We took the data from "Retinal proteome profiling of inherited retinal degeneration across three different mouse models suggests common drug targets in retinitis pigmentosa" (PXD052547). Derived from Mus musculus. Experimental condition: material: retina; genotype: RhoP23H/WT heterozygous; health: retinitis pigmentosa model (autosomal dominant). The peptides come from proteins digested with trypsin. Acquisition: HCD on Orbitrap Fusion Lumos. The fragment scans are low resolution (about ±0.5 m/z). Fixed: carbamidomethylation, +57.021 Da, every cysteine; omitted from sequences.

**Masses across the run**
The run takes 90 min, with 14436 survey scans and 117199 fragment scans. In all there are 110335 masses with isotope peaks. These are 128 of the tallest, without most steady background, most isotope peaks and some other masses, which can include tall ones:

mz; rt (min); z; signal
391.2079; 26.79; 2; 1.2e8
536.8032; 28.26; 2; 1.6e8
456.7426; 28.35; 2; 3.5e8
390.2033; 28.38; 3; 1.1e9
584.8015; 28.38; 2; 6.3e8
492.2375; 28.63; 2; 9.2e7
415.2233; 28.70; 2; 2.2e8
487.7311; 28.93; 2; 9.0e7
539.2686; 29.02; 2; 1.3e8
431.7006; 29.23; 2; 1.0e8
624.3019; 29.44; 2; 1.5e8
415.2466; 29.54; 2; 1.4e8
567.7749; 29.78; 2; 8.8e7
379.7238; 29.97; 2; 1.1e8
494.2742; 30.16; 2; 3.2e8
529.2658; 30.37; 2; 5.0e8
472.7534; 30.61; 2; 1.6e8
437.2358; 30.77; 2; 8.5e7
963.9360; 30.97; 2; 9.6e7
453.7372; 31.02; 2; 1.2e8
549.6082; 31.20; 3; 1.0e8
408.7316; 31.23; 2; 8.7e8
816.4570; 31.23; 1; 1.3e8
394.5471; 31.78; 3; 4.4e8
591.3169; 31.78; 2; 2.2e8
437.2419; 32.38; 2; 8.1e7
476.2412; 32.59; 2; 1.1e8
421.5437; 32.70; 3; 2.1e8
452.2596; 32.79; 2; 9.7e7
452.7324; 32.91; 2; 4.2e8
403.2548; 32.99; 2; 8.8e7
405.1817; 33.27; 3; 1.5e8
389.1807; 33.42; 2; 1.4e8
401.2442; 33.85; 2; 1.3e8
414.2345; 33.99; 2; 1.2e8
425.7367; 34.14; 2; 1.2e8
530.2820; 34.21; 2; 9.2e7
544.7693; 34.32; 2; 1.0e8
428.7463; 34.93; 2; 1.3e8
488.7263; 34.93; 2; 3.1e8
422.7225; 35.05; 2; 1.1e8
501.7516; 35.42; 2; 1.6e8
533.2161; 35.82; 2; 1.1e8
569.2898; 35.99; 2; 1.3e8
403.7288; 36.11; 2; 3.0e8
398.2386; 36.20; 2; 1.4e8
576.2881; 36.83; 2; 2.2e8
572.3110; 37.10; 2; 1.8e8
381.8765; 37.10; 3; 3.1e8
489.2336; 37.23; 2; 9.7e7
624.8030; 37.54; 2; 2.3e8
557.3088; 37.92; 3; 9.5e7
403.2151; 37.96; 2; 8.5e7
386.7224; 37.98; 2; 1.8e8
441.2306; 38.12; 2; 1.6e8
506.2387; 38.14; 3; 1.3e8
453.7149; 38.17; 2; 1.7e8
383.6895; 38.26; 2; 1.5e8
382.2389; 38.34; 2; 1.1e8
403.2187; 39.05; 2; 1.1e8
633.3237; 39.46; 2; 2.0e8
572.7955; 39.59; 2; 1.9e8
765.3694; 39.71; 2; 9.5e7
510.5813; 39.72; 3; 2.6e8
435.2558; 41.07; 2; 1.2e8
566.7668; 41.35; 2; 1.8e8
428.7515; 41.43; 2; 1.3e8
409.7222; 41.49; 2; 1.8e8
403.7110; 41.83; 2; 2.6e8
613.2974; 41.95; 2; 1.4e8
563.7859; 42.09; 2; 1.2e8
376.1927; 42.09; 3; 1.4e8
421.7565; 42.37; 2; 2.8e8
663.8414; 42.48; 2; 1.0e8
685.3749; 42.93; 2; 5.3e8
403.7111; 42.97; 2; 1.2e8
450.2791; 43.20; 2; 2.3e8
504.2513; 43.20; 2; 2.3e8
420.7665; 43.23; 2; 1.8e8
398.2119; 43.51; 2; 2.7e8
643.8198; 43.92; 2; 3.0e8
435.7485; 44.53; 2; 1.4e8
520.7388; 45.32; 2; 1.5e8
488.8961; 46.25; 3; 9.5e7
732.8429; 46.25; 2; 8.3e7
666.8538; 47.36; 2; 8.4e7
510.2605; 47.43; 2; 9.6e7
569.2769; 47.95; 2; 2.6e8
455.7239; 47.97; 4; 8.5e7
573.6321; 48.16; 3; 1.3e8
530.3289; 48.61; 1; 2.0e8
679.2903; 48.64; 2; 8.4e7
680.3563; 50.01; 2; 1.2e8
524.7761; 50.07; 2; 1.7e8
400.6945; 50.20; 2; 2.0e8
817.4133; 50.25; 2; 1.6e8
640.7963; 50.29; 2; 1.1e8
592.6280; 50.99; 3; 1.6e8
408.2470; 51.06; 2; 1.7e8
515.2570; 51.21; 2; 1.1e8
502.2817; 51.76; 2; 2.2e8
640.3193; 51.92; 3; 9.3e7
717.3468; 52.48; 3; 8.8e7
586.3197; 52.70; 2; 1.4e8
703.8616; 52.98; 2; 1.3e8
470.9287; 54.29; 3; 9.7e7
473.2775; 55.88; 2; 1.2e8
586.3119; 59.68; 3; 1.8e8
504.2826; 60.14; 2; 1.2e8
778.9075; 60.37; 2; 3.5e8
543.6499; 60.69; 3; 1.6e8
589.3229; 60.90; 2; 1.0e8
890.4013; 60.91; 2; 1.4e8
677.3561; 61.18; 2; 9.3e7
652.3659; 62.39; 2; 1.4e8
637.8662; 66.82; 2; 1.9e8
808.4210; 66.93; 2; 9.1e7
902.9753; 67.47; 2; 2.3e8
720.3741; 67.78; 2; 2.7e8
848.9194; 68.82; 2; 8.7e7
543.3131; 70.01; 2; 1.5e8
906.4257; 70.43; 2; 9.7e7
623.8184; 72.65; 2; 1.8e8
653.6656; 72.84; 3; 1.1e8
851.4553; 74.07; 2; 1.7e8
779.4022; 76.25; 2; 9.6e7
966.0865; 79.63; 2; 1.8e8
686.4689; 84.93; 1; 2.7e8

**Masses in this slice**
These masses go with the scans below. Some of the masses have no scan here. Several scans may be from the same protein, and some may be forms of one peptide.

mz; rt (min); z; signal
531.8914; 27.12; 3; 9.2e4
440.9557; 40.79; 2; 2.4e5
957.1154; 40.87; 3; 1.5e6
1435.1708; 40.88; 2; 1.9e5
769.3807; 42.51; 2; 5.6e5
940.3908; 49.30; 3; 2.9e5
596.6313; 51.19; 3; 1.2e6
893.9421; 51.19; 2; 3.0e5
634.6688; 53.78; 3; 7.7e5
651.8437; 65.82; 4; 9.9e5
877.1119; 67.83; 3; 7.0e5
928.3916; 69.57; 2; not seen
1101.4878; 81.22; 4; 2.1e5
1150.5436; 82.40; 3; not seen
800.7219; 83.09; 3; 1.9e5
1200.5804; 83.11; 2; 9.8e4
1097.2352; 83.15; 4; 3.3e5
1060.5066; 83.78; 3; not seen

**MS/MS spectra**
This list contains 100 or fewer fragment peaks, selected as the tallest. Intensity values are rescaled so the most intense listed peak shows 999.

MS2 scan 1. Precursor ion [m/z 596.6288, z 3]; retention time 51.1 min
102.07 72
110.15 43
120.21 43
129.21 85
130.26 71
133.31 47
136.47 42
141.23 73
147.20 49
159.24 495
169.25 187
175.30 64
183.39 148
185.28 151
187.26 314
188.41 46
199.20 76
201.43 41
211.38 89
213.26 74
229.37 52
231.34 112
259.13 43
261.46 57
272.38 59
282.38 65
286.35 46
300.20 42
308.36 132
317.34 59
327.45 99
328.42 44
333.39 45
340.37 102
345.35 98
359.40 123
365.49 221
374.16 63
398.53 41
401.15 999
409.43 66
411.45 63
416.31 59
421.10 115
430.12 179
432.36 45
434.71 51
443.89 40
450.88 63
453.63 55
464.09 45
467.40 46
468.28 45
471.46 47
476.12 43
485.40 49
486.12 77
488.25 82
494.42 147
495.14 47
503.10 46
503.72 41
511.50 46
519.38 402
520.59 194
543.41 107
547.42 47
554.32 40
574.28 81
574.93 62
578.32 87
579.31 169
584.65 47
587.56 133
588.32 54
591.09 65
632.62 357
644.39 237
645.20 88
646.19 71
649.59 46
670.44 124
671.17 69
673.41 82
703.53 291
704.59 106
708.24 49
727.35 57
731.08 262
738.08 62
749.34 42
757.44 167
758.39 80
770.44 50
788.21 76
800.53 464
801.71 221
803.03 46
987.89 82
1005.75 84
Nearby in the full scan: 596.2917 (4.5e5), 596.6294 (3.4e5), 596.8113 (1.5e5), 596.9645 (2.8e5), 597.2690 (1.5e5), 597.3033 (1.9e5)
Interpretation: AGDREDITEPAICALR with an M+1 precursor
Posterior probability: 90%
Annotated peaks:
129.21 b2
175.30 y1
359.40 y3
401.15 y7^2
430.12 b8^2
494.42 b9^2
519.38 y4
578.32 b11^2
632.62 y5
644.39 b6
645.20 b6 M+1
703.53 y6
704.59 y6 M+1
757.44 b7
758.39 b7 M+1
800.53 y7
801.71 y7 M+1

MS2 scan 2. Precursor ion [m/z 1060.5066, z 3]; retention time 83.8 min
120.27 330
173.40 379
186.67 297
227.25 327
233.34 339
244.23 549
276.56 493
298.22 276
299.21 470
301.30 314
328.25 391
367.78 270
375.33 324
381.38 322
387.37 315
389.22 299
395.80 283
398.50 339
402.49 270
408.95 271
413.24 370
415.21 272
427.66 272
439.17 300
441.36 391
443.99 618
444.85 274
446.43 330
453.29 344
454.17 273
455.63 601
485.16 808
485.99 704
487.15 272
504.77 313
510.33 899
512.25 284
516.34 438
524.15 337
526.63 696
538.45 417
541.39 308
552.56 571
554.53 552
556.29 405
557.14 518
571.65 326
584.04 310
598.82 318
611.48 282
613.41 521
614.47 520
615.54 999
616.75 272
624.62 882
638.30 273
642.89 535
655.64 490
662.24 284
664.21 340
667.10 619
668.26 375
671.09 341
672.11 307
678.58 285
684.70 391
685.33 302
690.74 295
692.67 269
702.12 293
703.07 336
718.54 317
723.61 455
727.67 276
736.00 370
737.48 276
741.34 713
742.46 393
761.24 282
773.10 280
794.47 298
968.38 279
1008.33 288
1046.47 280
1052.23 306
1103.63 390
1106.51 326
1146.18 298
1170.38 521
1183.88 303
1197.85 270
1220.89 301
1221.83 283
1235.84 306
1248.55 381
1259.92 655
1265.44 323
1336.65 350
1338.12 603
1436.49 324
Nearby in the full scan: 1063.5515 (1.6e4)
Interpretation: APEEVTELVLDNCLCVNGEIEGLNDTFK with an M+1 precursor
Posterior probability: 45%
Other contenders: APEEVTELVLDNCLCVN[Deamidated]GEIEGLNDTFK (10%)
Annotated peaks, assuming the first:
120.27 immonium F
298.22 b3
427.66 b4
510.33 y4
526.63 b5
624.62 y5
737.48 y6
794.47 y7
1336.65 y12

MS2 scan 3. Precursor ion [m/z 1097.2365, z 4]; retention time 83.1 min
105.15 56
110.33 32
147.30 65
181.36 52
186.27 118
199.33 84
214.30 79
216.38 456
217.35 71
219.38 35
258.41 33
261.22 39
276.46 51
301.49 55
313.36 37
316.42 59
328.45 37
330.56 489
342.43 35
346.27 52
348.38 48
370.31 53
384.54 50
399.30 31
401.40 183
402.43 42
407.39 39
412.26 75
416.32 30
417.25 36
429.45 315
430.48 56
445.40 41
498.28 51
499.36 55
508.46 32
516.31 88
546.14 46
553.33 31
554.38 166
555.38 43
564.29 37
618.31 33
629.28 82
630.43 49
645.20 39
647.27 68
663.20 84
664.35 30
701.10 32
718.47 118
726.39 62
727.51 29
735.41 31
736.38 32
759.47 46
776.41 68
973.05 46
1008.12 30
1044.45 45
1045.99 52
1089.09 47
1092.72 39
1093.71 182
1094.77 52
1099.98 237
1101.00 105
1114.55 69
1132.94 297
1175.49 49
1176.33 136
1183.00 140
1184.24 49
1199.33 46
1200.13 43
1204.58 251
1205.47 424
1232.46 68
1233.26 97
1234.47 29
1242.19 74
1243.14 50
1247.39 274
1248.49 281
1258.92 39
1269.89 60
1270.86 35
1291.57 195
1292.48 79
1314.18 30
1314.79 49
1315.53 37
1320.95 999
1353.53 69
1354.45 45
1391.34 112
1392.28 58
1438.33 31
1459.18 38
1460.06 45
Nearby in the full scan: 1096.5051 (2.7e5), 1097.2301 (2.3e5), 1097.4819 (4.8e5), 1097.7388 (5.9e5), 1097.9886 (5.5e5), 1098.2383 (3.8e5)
Interpretation: SQNVSMESEVYDTPENIVHGSGSQLFDHVAECLGDFMEK
Posterior probability: 99%
Annotated peaks:
110.33 immonium H
147.30 y1
199.33 b2-NH3
216.38 b2
258.41 y2-H2O
276.46 y2
313.36 b3-NH3
330.56 b3
401.40 a4
407.39 y3
429.45 b4
430.48 b4 M+1
516.31 b5
554.38 y4
555.38 y4 M+1
629.28 b6-H2O
718.47 y12^2 or y19-H2O^3
726.39 y6
727.51 y6 M+1
759.47 b7-NH3
1183.00 y21^2
1204.58 y32^3
1232.46 y22^2
1247.39 y33^3
1391.34 y37^3

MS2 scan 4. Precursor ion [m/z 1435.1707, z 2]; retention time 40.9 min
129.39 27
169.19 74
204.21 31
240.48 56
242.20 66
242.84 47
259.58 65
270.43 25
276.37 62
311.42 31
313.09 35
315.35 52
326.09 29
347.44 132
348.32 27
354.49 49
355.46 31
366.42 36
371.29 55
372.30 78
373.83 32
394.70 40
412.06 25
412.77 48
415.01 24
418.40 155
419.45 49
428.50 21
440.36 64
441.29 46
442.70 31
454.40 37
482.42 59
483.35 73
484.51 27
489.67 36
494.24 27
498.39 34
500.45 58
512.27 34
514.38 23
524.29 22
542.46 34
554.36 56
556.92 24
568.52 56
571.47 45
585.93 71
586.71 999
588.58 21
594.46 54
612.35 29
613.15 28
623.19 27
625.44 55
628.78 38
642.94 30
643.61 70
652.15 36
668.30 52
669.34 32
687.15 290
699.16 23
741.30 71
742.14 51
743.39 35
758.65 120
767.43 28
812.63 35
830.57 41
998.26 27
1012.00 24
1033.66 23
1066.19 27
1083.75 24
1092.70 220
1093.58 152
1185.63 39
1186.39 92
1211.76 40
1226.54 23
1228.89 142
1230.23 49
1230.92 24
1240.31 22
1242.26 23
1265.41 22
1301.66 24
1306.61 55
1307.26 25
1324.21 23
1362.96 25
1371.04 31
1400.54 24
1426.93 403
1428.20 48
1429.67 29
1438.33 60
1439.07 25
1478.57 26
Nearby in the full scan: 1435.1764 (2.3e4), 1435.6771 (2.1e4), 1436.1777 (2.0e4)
Interpretation: EELQAN[Deamidated]GSAPAADKEEPASGSAATPAAAEK
Posterior probability: 95%
Annotated peaks:
129.39 y1-H2O
276.37 y2
347.44 y3
354.49 b3-H2O
372.30 b3
418.40 y4
419.45 y4 M+1
482.42 b4-H2O
483.35 b4-NH3
484.51 b4-NH3 M+1
500.45 b4
554.36 b5-NH3
568.52 y6-H2O
571.47 b5
586.71 y6
743.39 b7
758.65 y8
830.57 b8
1092.70 y24^2
1211.76 y14-NH3
1228.89 y14

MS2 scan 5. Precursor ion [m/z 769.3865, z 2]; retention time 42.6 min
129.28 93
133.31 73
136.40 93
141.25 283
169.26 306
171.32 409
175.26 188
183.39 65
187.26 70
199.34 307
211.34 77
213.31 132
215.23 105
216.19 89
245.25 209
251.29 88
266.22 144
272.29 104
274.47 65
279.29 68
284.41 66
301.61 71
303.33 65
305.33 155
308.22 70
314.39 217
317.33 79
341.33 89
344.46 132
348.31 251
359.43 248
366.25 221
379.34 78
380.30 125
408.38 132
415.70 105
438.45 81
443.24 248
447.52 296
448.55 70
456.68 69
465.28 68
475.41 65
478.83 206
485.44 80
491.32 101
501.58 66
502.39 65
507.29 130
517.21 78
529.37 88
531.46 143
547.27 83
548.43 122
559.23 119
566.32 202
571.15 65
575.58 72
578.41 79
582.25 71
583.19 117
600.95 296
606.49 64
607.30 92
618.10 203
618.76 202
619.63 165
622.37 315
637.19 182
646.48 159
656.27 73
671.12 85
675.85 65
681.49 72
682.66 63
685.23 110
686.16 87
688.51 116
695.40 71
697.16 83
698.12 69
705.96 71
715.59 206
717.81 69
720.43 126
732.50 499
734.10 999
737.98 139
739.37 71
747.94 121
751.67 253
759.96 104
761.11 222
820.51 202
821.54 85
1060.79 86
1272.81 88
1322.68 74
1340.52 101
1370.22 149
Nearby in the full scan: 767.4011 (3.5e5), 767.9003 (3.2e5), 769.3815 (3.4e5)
Interpretation: VVDEYSLNSGK[Carbamyl]QR
Posterior probability: 90%
Annotated peaks:
136.40 immonium Y
171.32 a2
175.26 y1
199.34 b2
303.33 y2
314.39 b3
443.24 b4
531.46 y4
548.43 y9^2
578.41 a5
606.49 b5
732.50 y6
1322.68 y11-NH3

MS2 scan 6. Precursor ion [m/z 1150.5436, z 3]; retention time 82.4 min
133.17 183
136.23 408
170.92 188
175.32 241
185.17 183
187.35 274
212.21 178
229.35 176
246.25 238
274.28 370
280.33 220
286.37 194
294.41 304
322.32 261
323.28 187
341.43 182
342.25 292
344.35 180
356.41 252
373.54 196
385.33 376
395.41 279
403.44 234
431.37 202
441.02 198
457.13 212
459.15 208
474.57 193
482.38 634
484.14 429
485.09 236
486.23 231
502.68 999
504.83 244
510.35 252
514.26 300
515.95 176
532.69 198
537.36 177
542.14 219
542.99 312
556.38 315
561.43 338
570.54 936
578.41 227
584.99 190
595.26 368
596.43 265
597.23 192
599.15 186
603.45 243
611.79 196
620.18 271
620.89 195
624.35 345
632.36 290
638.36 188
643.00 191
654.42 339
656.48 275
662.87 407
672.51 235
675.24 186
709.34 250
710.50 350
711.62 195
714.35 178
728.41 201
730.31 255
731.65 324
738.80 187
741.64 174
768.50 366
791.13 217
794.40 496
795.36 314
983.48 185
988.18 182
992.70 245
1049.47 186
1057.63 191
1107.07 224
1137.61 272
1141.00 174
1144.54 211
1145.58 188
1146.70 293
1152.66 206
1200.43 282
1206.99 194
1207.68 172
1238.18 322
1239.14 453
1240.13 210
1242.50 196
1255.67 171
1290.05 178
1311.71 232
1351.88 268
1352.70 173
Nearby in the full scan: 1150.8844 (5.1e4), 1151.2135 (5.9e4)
Interpretation: N[Deamidated]RAPEEVTELVLDNCLCVNGEIEGLNDTFK
Posterior probability: 60%
Other contenders: NRAPEEVTELVLDNCLCVN[Deamidated]GEIEGLNDTFK (5%)
Annotated peaks, assuming the first:
294.41 y2
395.41 y3
510.35 y4
514.26 b9^2
624.35 y5
794.40 y7
795.36 y7 M+1
1049.47 y18^2
1057.63 b18^2
1207.68 b21^2

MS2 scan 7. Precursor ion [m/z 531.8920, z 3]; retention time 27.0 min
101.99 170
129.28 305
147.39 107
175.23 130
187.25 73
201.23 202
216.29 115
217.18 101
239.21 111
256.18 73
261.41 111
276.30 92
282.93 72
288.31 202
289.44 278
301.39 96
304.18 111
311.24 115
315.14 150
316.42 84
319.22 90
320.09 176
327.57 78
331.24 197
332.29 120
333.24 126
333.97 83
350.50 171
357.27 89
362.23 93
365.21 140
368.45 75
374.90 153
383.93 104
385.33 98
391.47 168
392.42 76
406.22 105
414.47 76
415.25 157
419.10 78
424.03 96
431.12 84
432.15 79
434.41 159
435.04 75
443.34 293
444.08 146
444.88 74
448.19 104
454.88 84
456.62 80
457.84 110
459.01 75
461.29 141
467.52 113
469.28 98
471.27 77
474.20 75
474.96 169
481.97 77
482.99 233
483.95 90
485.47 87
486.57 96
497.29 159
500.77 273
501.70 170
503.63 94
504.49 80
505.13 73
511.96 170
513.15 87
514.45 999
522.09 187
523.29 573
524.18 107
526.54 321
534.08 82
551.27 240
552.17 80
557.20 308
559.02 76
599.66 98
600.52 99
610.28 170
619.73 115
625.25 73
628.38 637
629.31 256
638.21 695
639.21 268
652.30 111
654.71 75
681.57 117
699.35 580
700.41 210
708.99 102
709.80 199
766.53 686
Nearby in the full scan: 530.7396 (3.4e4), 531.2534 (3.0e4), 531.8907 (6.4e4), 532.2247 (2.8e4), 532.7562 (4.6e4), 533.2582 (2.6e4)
Interpretation: HTSSSGAAEGASCSER
Posterior probability: 99%
Annotated peaks:
175.23 y1
239.21 b2
304.18 y2
443.34 b10^2
448.19 y8^2
551.27 y4
552.17 y4 M+1
557.20 b6
628.38 b7
629.31 b7 M+1
638.21 y5
639.21 y5 M+1
699.35 b8
700.41 b8 M+1
766.53 y7

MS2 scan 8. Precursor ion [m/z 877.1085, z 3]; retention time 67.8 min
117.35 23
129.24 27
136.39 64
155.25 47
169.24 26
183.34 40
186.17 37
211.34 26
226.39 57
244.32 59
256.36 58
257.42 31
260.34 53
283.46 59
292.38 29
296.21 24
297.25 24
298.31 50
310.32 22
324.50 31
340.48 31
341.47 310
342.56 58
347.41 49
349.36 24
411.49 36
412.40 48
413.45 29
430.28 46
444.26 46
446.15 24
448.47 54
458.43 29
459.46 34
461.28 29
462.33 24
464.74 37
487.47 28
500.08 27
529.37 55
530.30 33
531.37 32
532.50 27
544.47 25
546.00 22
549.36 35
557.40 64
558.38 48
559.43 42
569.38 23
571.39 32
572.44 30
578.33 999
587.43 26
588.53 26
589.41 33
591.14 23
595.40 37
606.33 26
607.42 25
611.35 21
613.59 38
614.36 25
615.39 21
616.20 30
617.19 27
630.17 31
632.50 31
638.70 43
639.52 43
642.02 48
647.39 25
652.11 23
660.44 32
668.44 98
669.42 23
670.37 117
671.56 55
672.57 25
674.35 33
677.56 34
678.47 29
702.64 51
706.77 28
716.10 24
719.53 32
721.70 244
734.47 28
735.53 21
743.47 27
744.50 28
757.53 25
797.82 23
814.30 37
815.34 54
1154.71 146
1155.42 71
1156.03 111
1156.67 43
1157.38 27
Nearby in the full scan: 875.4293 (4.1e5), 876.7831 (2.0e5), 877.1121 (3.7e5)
Interpretation: VCSPIISGLYQ[Deamidated]GAGAPGAGGFGAQAPPK
Posterior probability: 70%
Other contenders: VCSPIISGLYQGAGAPGAGGFGAQAPPK with an M+1 precursor (10%)
Annotated peaks, assuming the first:
244.32 y2
260.34 b2
341.47 y3
347.41 b3
412.40 y4
444.26 b4
557.40 b5
668.44 y7
669.42 y7 M+1
670.37 b6
671.56 b6 M+1
757.53 b7
1154.71 y13

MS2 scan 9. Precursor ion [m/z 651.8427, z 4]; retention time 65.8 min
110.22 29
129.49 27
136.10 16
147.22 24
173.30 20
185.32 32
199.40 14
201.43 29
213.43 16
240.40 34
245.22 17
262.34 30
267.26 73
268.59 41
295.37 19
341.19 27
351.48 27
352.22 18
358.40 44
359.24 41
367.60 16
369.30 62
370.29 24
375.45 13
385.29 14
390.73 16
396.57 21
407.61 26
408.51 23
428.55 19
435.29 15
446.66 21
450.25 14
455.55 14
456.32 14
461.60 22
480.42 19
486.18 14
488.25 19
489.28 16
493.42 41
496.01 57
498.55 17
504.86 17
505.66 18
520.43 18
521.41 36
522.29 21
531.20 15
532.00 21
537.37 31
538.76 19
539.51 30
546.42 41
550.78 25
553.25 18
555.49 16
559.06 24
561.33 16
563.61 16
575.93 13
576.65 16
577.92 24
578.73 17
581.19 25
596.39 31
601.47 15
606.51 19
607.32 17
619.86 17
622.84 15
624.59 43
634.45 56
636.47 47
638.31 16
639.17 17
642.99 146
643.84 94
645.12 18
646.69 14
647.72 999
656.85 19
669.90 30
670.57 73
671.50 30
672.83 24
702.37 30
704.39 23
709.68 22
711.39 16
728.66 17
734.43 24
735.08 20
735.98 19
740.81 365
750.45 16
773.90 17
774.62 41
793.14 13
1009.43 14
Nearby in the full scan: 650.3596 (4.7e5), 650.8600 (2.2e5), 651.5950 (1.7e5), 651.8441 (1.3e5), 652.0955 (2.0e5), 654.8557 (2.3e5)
Interpretation: QGVTPLHLASQEGHTDMVTLLLDK with an M+1 precursor
Posterior probability: 85%
Annotated peaks:
110.22 immonium H
147.22 y1
262.34 y2
596.39 b6
642.99 y11^2
702.37 y6

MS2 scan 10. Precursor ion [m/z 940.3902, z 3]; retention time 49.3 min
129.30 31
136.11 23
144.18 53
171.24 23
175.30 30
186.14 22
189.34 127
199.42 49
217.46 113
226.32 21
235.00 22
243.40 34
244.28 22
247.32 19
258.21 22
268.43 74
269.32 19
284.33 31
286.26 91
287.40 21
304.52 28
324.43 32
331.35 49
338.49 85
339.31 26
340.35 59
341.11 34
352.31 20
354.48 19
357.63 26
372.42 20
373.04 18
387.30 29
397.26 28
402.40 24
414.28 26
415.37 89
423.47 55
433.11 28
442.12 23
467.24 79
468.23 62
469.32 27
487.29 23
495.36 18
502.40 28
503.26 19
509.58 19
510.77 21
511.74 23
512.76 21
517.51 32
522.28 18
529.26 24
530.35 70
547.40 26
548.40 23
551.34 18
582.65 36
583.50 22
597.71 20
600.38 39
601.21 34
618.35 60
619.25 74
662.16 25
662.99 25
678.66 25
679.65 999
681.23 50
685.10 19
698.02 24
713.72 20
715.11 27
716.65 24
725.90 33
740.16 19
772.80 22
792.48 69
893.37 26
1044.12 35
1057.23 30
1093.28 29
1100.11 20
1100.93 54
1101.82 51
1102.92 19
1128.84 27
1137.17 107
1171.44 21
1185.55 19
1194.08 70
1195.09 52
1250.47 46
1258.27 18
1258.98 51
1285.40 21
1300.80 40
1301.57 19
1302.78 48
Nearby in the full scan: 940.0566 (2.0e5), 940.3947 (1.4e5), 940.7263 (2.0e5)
Interpretation: DTSENADGQNDENKEDYTIPDEYR with an M+1 precursor
Posterior probability: 30%
Other contenders: DTSENADGQNDEN[Deamidated]KEDYTIPDEYR (25%); DTSENADGQN[Deamidated]DENKEDYTIPDEYR (15%); DTSENADGQ[Deamidated]NDENKEDYTIPDEYR (10%)
Annotated peaks, assuming the first:
136.11 immonium Y
175.30 y1
189.34 a2
217.46 b2 or b4^2
286.26 b3-H2O
338.49 y2
415.37 b4-H2O
547.40 b5
600.38 b6-H2O
618.35 b6
679.65 y5
792.48 y6
1300.80 y10

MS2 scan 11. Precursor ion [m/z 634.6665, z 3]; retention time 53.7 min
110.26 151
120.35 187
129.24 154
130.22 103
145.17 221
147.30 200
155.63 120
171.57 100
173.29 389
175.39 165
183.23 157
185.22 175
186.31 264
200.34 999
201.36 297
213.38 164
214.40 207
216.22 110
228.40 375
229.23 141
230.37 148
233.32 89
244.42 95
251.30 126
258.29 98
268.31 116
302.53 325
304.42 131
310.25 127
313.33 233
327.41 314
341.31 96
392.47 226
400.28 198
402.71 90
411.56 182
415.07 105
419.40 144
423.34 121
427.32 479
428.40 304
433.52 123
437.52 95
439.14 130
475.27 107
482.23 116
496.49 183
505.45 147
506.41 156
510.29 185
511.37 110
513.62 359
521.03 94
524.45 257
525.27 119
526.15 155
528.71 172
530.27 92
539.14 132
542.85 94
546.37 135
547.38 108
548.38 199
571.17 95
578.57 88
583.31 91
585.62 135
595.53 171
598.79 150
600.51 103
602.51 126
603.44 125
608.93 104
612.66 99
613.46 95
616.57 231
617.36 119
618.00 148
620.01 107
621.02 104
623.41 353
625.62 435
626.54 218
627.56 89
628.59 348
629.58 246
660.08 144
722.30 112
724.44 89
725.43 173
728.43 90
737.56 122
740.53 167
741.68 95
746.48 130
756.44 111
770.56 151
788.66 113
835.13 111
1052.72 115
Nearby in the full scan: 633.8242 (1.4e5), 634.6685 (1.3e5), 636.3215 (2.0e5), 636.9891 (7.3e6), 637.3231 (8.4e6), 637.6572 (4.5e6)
Interpretation: NLVTGDHIPTPQDLPQR with an M+1 precursor
Posterior probability: 80%
Other contenders: N[Deamidated]LVTGDHIPTPQDLPQR (5%)
Annotated peaks, assuming the first:
110.26 immonium H
175.39 y1
200.34 a2
228.40 b2
327.41 b3
400.28 y3
427.32 y7^2
513.62 y4
583.31 y10^2
600.51 b6
628.59 y5
737.56 b7 or y13^2
756.44 y6

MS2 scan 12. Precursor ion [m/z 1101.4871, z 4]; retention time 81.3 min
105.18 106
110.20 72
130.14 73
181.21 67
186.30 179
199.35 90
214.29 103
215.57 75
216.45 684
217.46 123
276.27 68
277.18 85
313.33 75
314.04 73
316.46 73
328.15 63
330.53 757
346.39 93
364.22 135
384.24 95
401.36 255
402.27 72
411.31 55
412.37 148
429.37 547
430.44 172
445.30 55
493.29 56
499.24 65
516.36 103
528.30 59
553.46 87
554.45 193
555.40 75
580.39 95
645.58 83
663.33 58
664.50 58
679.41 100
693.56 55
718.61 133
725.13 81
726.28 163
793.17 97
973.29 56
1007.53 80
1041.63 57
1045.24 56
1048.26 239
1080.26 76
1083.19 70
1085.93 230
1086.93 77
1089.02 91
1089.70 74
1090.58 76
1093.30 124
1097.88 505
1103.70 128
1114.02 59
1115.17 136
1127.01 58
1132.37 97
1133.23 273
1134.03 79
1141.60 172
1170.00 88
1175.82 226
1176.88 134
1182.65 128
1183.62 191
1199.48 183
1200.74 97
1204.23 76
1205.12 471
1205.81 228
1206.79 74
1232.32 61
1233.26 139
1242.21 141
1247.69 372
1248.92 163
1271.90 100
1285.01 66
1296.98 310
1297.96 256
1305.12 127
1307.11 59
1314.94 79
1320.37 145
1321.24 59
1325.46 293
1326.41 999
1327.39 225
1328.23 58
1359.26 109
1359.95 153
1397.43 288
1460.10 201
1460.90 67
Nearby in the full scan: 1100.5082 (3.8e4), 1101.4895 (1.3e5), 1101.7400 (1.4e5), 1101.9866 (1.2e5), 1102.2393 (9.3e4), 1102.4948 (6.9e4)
Interpretation: SQNVSM[Oxidation]ESEVYDTPENIVHGSGSQLFDHVAECLGDFMEK with an M+1 precursor
Posterior probability: 65%
Other contenders: SQNVSM[Oxidation]ESEVYDTPEN[Deamidated]IVHGSGSQLFDHVAECLGDFMEK (15%)
Annotated peaks, assuming the first:
110.20 immonium H
216.45 b2
276.27 y2
313.33 b3-NH3
330.53 b3
401.36 a4
411.31 b4-H2O
412.37 b4-NH3
429.37 b4
430.44 b4 M+1
516.36 b5
554.45 y4
555.40 y4 M+1
663.33 b6
726.28 y6
1085.93 y19^2
1089.70 b10-H2O
1090.58 b10-NH3
1114.02 y20^2
1182.65 y21^2 or y10-NH3
1199.48 y10
1232.32 y22^2
1247.69 y33^3
1296.98 b24^2
1325.46 y35^3

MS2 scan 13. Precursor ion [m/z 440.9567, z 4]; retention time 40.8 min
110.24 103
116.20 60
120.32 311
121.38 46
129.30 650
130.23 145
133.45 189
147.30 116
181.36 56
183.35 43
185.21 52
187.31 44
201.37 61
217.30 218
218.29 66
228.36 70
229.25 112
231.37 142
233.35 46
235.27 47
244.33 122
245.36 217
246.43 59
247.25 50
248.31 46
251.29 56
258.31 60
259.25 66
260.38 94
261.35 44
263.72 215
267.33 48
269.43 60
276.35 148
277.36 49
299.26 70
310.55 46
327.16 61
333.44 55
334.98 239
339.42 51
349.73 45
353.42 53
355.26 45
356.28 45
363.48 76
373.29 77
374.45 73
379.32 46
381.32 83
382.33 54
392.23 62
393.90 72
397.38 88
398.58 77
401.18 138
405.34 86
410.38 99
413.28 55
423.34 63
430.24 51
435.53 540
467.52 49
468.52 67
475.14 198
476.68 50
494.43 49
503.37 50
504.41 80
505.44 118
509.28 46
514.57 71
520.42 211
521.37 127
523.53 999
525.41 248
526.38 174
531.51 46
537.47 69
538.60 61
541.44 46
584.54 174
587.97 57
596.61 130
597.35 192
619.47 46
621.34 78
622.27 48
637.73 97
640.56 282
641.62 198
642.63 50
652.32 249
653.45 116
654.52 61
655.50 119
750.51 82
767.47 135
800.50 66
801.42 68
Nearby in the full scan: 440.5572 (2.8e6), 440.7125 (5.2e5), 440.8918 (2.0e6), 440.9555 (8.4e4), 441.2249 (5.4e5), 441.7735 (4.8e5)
Interpretation: unassigned

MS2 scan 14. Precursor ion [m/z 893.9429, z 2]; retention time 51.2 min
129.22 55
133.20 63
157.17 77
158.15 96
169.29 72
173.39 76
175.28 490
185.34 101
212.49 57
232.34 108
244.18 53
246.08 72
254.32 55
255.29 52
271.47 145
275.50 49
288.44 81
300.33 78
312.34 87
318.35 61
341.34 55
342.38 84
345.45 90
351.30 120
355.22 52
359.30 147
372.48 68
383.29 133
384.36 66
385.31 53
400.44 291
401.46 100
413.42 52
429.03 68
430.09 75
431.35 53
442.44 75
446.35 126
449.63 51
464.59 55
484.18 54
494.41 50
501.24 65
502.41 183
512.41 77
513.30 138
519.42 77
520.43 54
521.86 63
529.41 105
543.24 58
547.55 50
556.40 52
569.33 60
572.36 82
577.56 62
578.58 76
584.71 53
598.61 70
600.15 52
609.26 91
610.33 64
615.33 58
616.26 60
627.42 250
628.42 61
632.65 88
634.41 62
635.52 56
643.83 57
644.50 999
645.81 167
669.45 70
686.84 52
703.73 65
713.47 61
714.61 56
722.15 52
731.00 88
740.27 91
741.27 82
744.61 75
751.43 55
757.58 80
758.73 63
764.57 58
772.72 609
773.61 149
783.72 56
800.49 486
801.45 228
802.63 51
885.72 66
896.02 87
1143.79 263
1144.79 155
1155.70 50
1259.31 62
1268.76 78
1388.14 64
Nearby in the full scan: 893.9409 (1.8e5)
Interpretation: AGDREDITEPAICALR
Posterior probability: 99%
Annotated peaks:
129.22 b2
157.17 y1-H2O
158.15 y1-NH3
175.28 y1
244.18 b3
271.47 y2-NH3
288.44 y2
341.34 y3-H2O
342.38 y3-NH3
359.30 y3
372.48 a4
383.29 b4-NH3
400.44 b4
401.46 b4 M+1
502.41 y4-NH3
512.41 b5-NH3
519.42 y4
529.41 b5
572.36 y10^2
627.42 b6-NH3
628.42 b6-NH3 M+1
632.65 y5
644.50 b6
703.73 y6
740.27 b7-NH3
757.58 b7
772.72 y13^2
800.49 y7
801.45 y7 M+1
1143.79 y10
1144.79 y10 M+1
1155.70 b11
1268.76 b12

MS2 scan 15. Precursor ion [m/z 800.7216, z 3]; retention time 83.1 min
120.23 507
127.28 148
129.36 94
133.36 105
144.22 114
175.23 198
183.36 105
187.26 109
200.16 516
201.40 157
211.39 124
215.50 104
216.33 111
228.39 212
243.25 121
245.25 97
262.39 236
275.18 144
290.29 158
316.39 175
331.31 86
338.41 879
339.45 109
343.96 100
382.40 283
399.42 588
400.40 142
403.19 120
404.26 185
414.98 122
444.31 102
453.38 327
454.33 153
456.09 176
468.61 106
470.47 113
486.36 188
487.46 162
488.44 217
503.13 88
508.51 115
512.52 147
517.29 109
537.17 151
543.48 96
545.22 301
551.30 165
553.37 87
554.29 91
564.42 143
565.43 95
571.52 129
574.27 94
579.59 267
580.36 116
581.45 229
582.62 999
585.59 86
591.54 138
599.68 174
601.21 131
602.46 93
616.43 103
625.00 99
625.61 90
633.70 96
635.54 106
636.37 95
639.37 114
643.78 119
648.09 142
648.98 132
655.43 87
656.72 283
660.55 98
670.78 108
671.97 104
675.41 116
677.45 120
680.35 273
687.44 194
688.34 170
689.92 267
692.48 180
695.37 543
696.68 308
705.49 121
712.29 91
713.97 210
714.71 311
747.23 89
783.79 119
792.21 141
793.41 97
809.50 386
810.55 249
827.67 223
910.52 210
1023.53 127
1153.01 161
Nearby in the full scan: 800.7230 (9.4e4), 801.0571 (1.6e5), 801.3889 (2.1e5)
Interpretation: NLK[Carbamyl]SLDLFNCEITNLEDYR
Posterior probability: 90%
Annotated peaks:
120.23 immonium F
175.23 y1
200.16 a2 or b3^2
228.39 b2
338.41 y2
382.40 b3-NH3
399.42 b3
400.40 b3 M+1
453.38 y3
486.36 b4
545.22 b9^2
564.42 y4-H2O
582.62 y4
625.00 b10^2
695.37 y5
713.97 y11^2
809.50 y6
810.55 y6 M+1
827.67 b7
910.52 y7
1023.53 y8

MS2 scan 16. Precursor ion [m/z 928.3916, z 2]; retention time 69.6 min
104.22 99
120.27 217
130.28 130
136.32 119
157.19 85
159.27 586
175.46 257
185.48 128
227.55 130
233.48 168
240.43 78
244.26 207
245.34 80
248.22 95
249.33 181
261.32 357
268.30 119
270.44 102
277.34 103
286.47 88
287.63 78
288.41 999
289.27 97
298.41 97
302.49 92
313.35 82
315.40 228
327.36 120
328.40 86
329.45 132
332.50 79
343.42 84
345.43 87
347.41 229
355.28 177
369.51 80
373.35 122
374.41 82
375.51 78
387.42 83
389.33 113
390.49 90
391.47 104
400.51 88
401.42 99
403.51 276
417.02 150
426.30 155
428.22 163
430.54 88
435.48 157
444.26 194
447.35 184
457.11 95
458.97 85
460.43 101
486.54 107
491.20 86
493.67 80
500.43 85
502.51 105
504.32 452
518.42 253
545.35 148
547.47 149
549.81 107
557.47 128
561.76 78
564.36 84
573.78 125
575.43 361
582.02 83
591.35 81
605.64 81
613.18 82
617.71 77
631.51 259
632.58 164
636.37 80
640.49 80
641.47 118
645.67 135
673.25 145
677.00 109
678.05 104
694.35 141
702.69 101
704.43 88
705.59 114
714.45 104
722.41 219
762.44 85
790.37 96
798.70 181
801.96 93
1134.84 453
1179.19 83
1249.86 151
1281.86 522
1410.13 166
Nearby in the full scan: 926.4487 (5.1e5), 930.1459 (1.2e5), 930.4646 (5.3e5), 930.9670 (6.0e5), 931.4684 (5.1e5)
Interpretation: MEWGAFGDNGCLDDIR
Posterior probability: 65%
Other contenders: MEWGAFGDNGCLDDLR (30%)
Annotated peaks, assuming the first:
120.27 immonium F
159.27 immonium W
175.46 y1
261.32 b2
288.41 y2
403.51 y3
447.35 b3
500.43 y4-H2O
504.32 b4
518.42 y4
547.47 a5
557.47 b5-H2O
575.43 b5
631.51 y5
641.47 y11^2
677.00 y12^2
704.43 b6-H2O
705.59 y13^2
722.41 b6
798.70 y14^2
1134.84 y10
1281.86 y11

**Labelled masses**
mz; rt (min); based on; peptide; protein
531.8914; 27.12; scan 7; HTSSSGAAEGASCSER; Gprin1
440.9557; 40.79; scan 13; no label; -
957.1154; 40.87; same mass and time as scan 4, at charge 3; EELQAN[Deamidated]GSAPAADKEEPASGSAATPAAAEK; Marcks
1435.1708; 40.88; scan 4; EELQAN[Deamidated]GSAPAADKEEPASGSAATPAAAEK; Marcks
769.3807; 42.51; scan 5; VVDEYSLNSGK[Carbamyl]QR; Hk1
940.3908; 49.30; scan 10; DTSENADGQNDENKEDYTIPDEYR with an M+1 precursor (modification uncertain); Matr3
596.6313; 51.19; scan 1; AGDREDITEPAICALR with an M+1 precursor; Ctnnb1
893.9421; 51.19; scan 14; AGDREDITEPAICALR; Ctnnb1
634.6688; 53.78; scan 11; NLVTGDHIPTPQDLPQR with an M+1 precursor (modification uncertain); Ensa
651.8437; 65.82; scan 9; QGVTPLHLASQEGHTDMVTLLLDK with an M+1 precursor; Ank2
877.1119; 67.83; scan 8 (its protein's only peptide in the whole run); VCSPIISGLYQ[Deamidated]GAGAPGAGGFGAQAPPK (uncertain); Hspa1b, if the peptide is right (rests on one peptide)
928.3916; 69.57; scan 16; MEWGAFGDNGCLDDIR (I or L uncertain); Hk1 (or a close relative)
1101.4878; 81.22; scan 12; SQNVSM[Oxidation]ESEVYDTPENIVHGSGSQLFDHVAECLGDFMEK with an M+1 precursor (uncertain); Hk1, if the peptide is right
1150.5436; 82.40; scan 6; N[Deamidated]RAPEEVTELVLDNCLCVNGEIEGLNDTFK (uncertain); Anp32e, if the peptide is right
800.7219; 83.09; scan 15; NLK[Carbamyl]SLDLFNCEITNLEDYR; Anp32e
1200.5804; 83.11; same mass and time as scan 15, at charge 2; NLK[Carbamyl]SLDLFNCEITNLEDYR; Anp32e
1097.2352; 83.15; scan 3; SQNVSMESEVYDTPENIVHGSGSQLFDHVAECLGDFMEK; Hk1
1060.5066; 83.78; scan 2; APEEVTELVLDNCLCVNGEIEGLNDTFK with an M+1 precursor (only a guess); Anp32e, if the peptide is right

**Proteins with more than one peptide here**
- Scans 3, 5 and 16: 3 peptides of Hexokinase-1 (Hk1, P17710). These scans cover residues 158-196, 763-778 and 784-796 of its 974 residues. 1 of the peptides could also come from a close relative. Scan 12 may belong here too.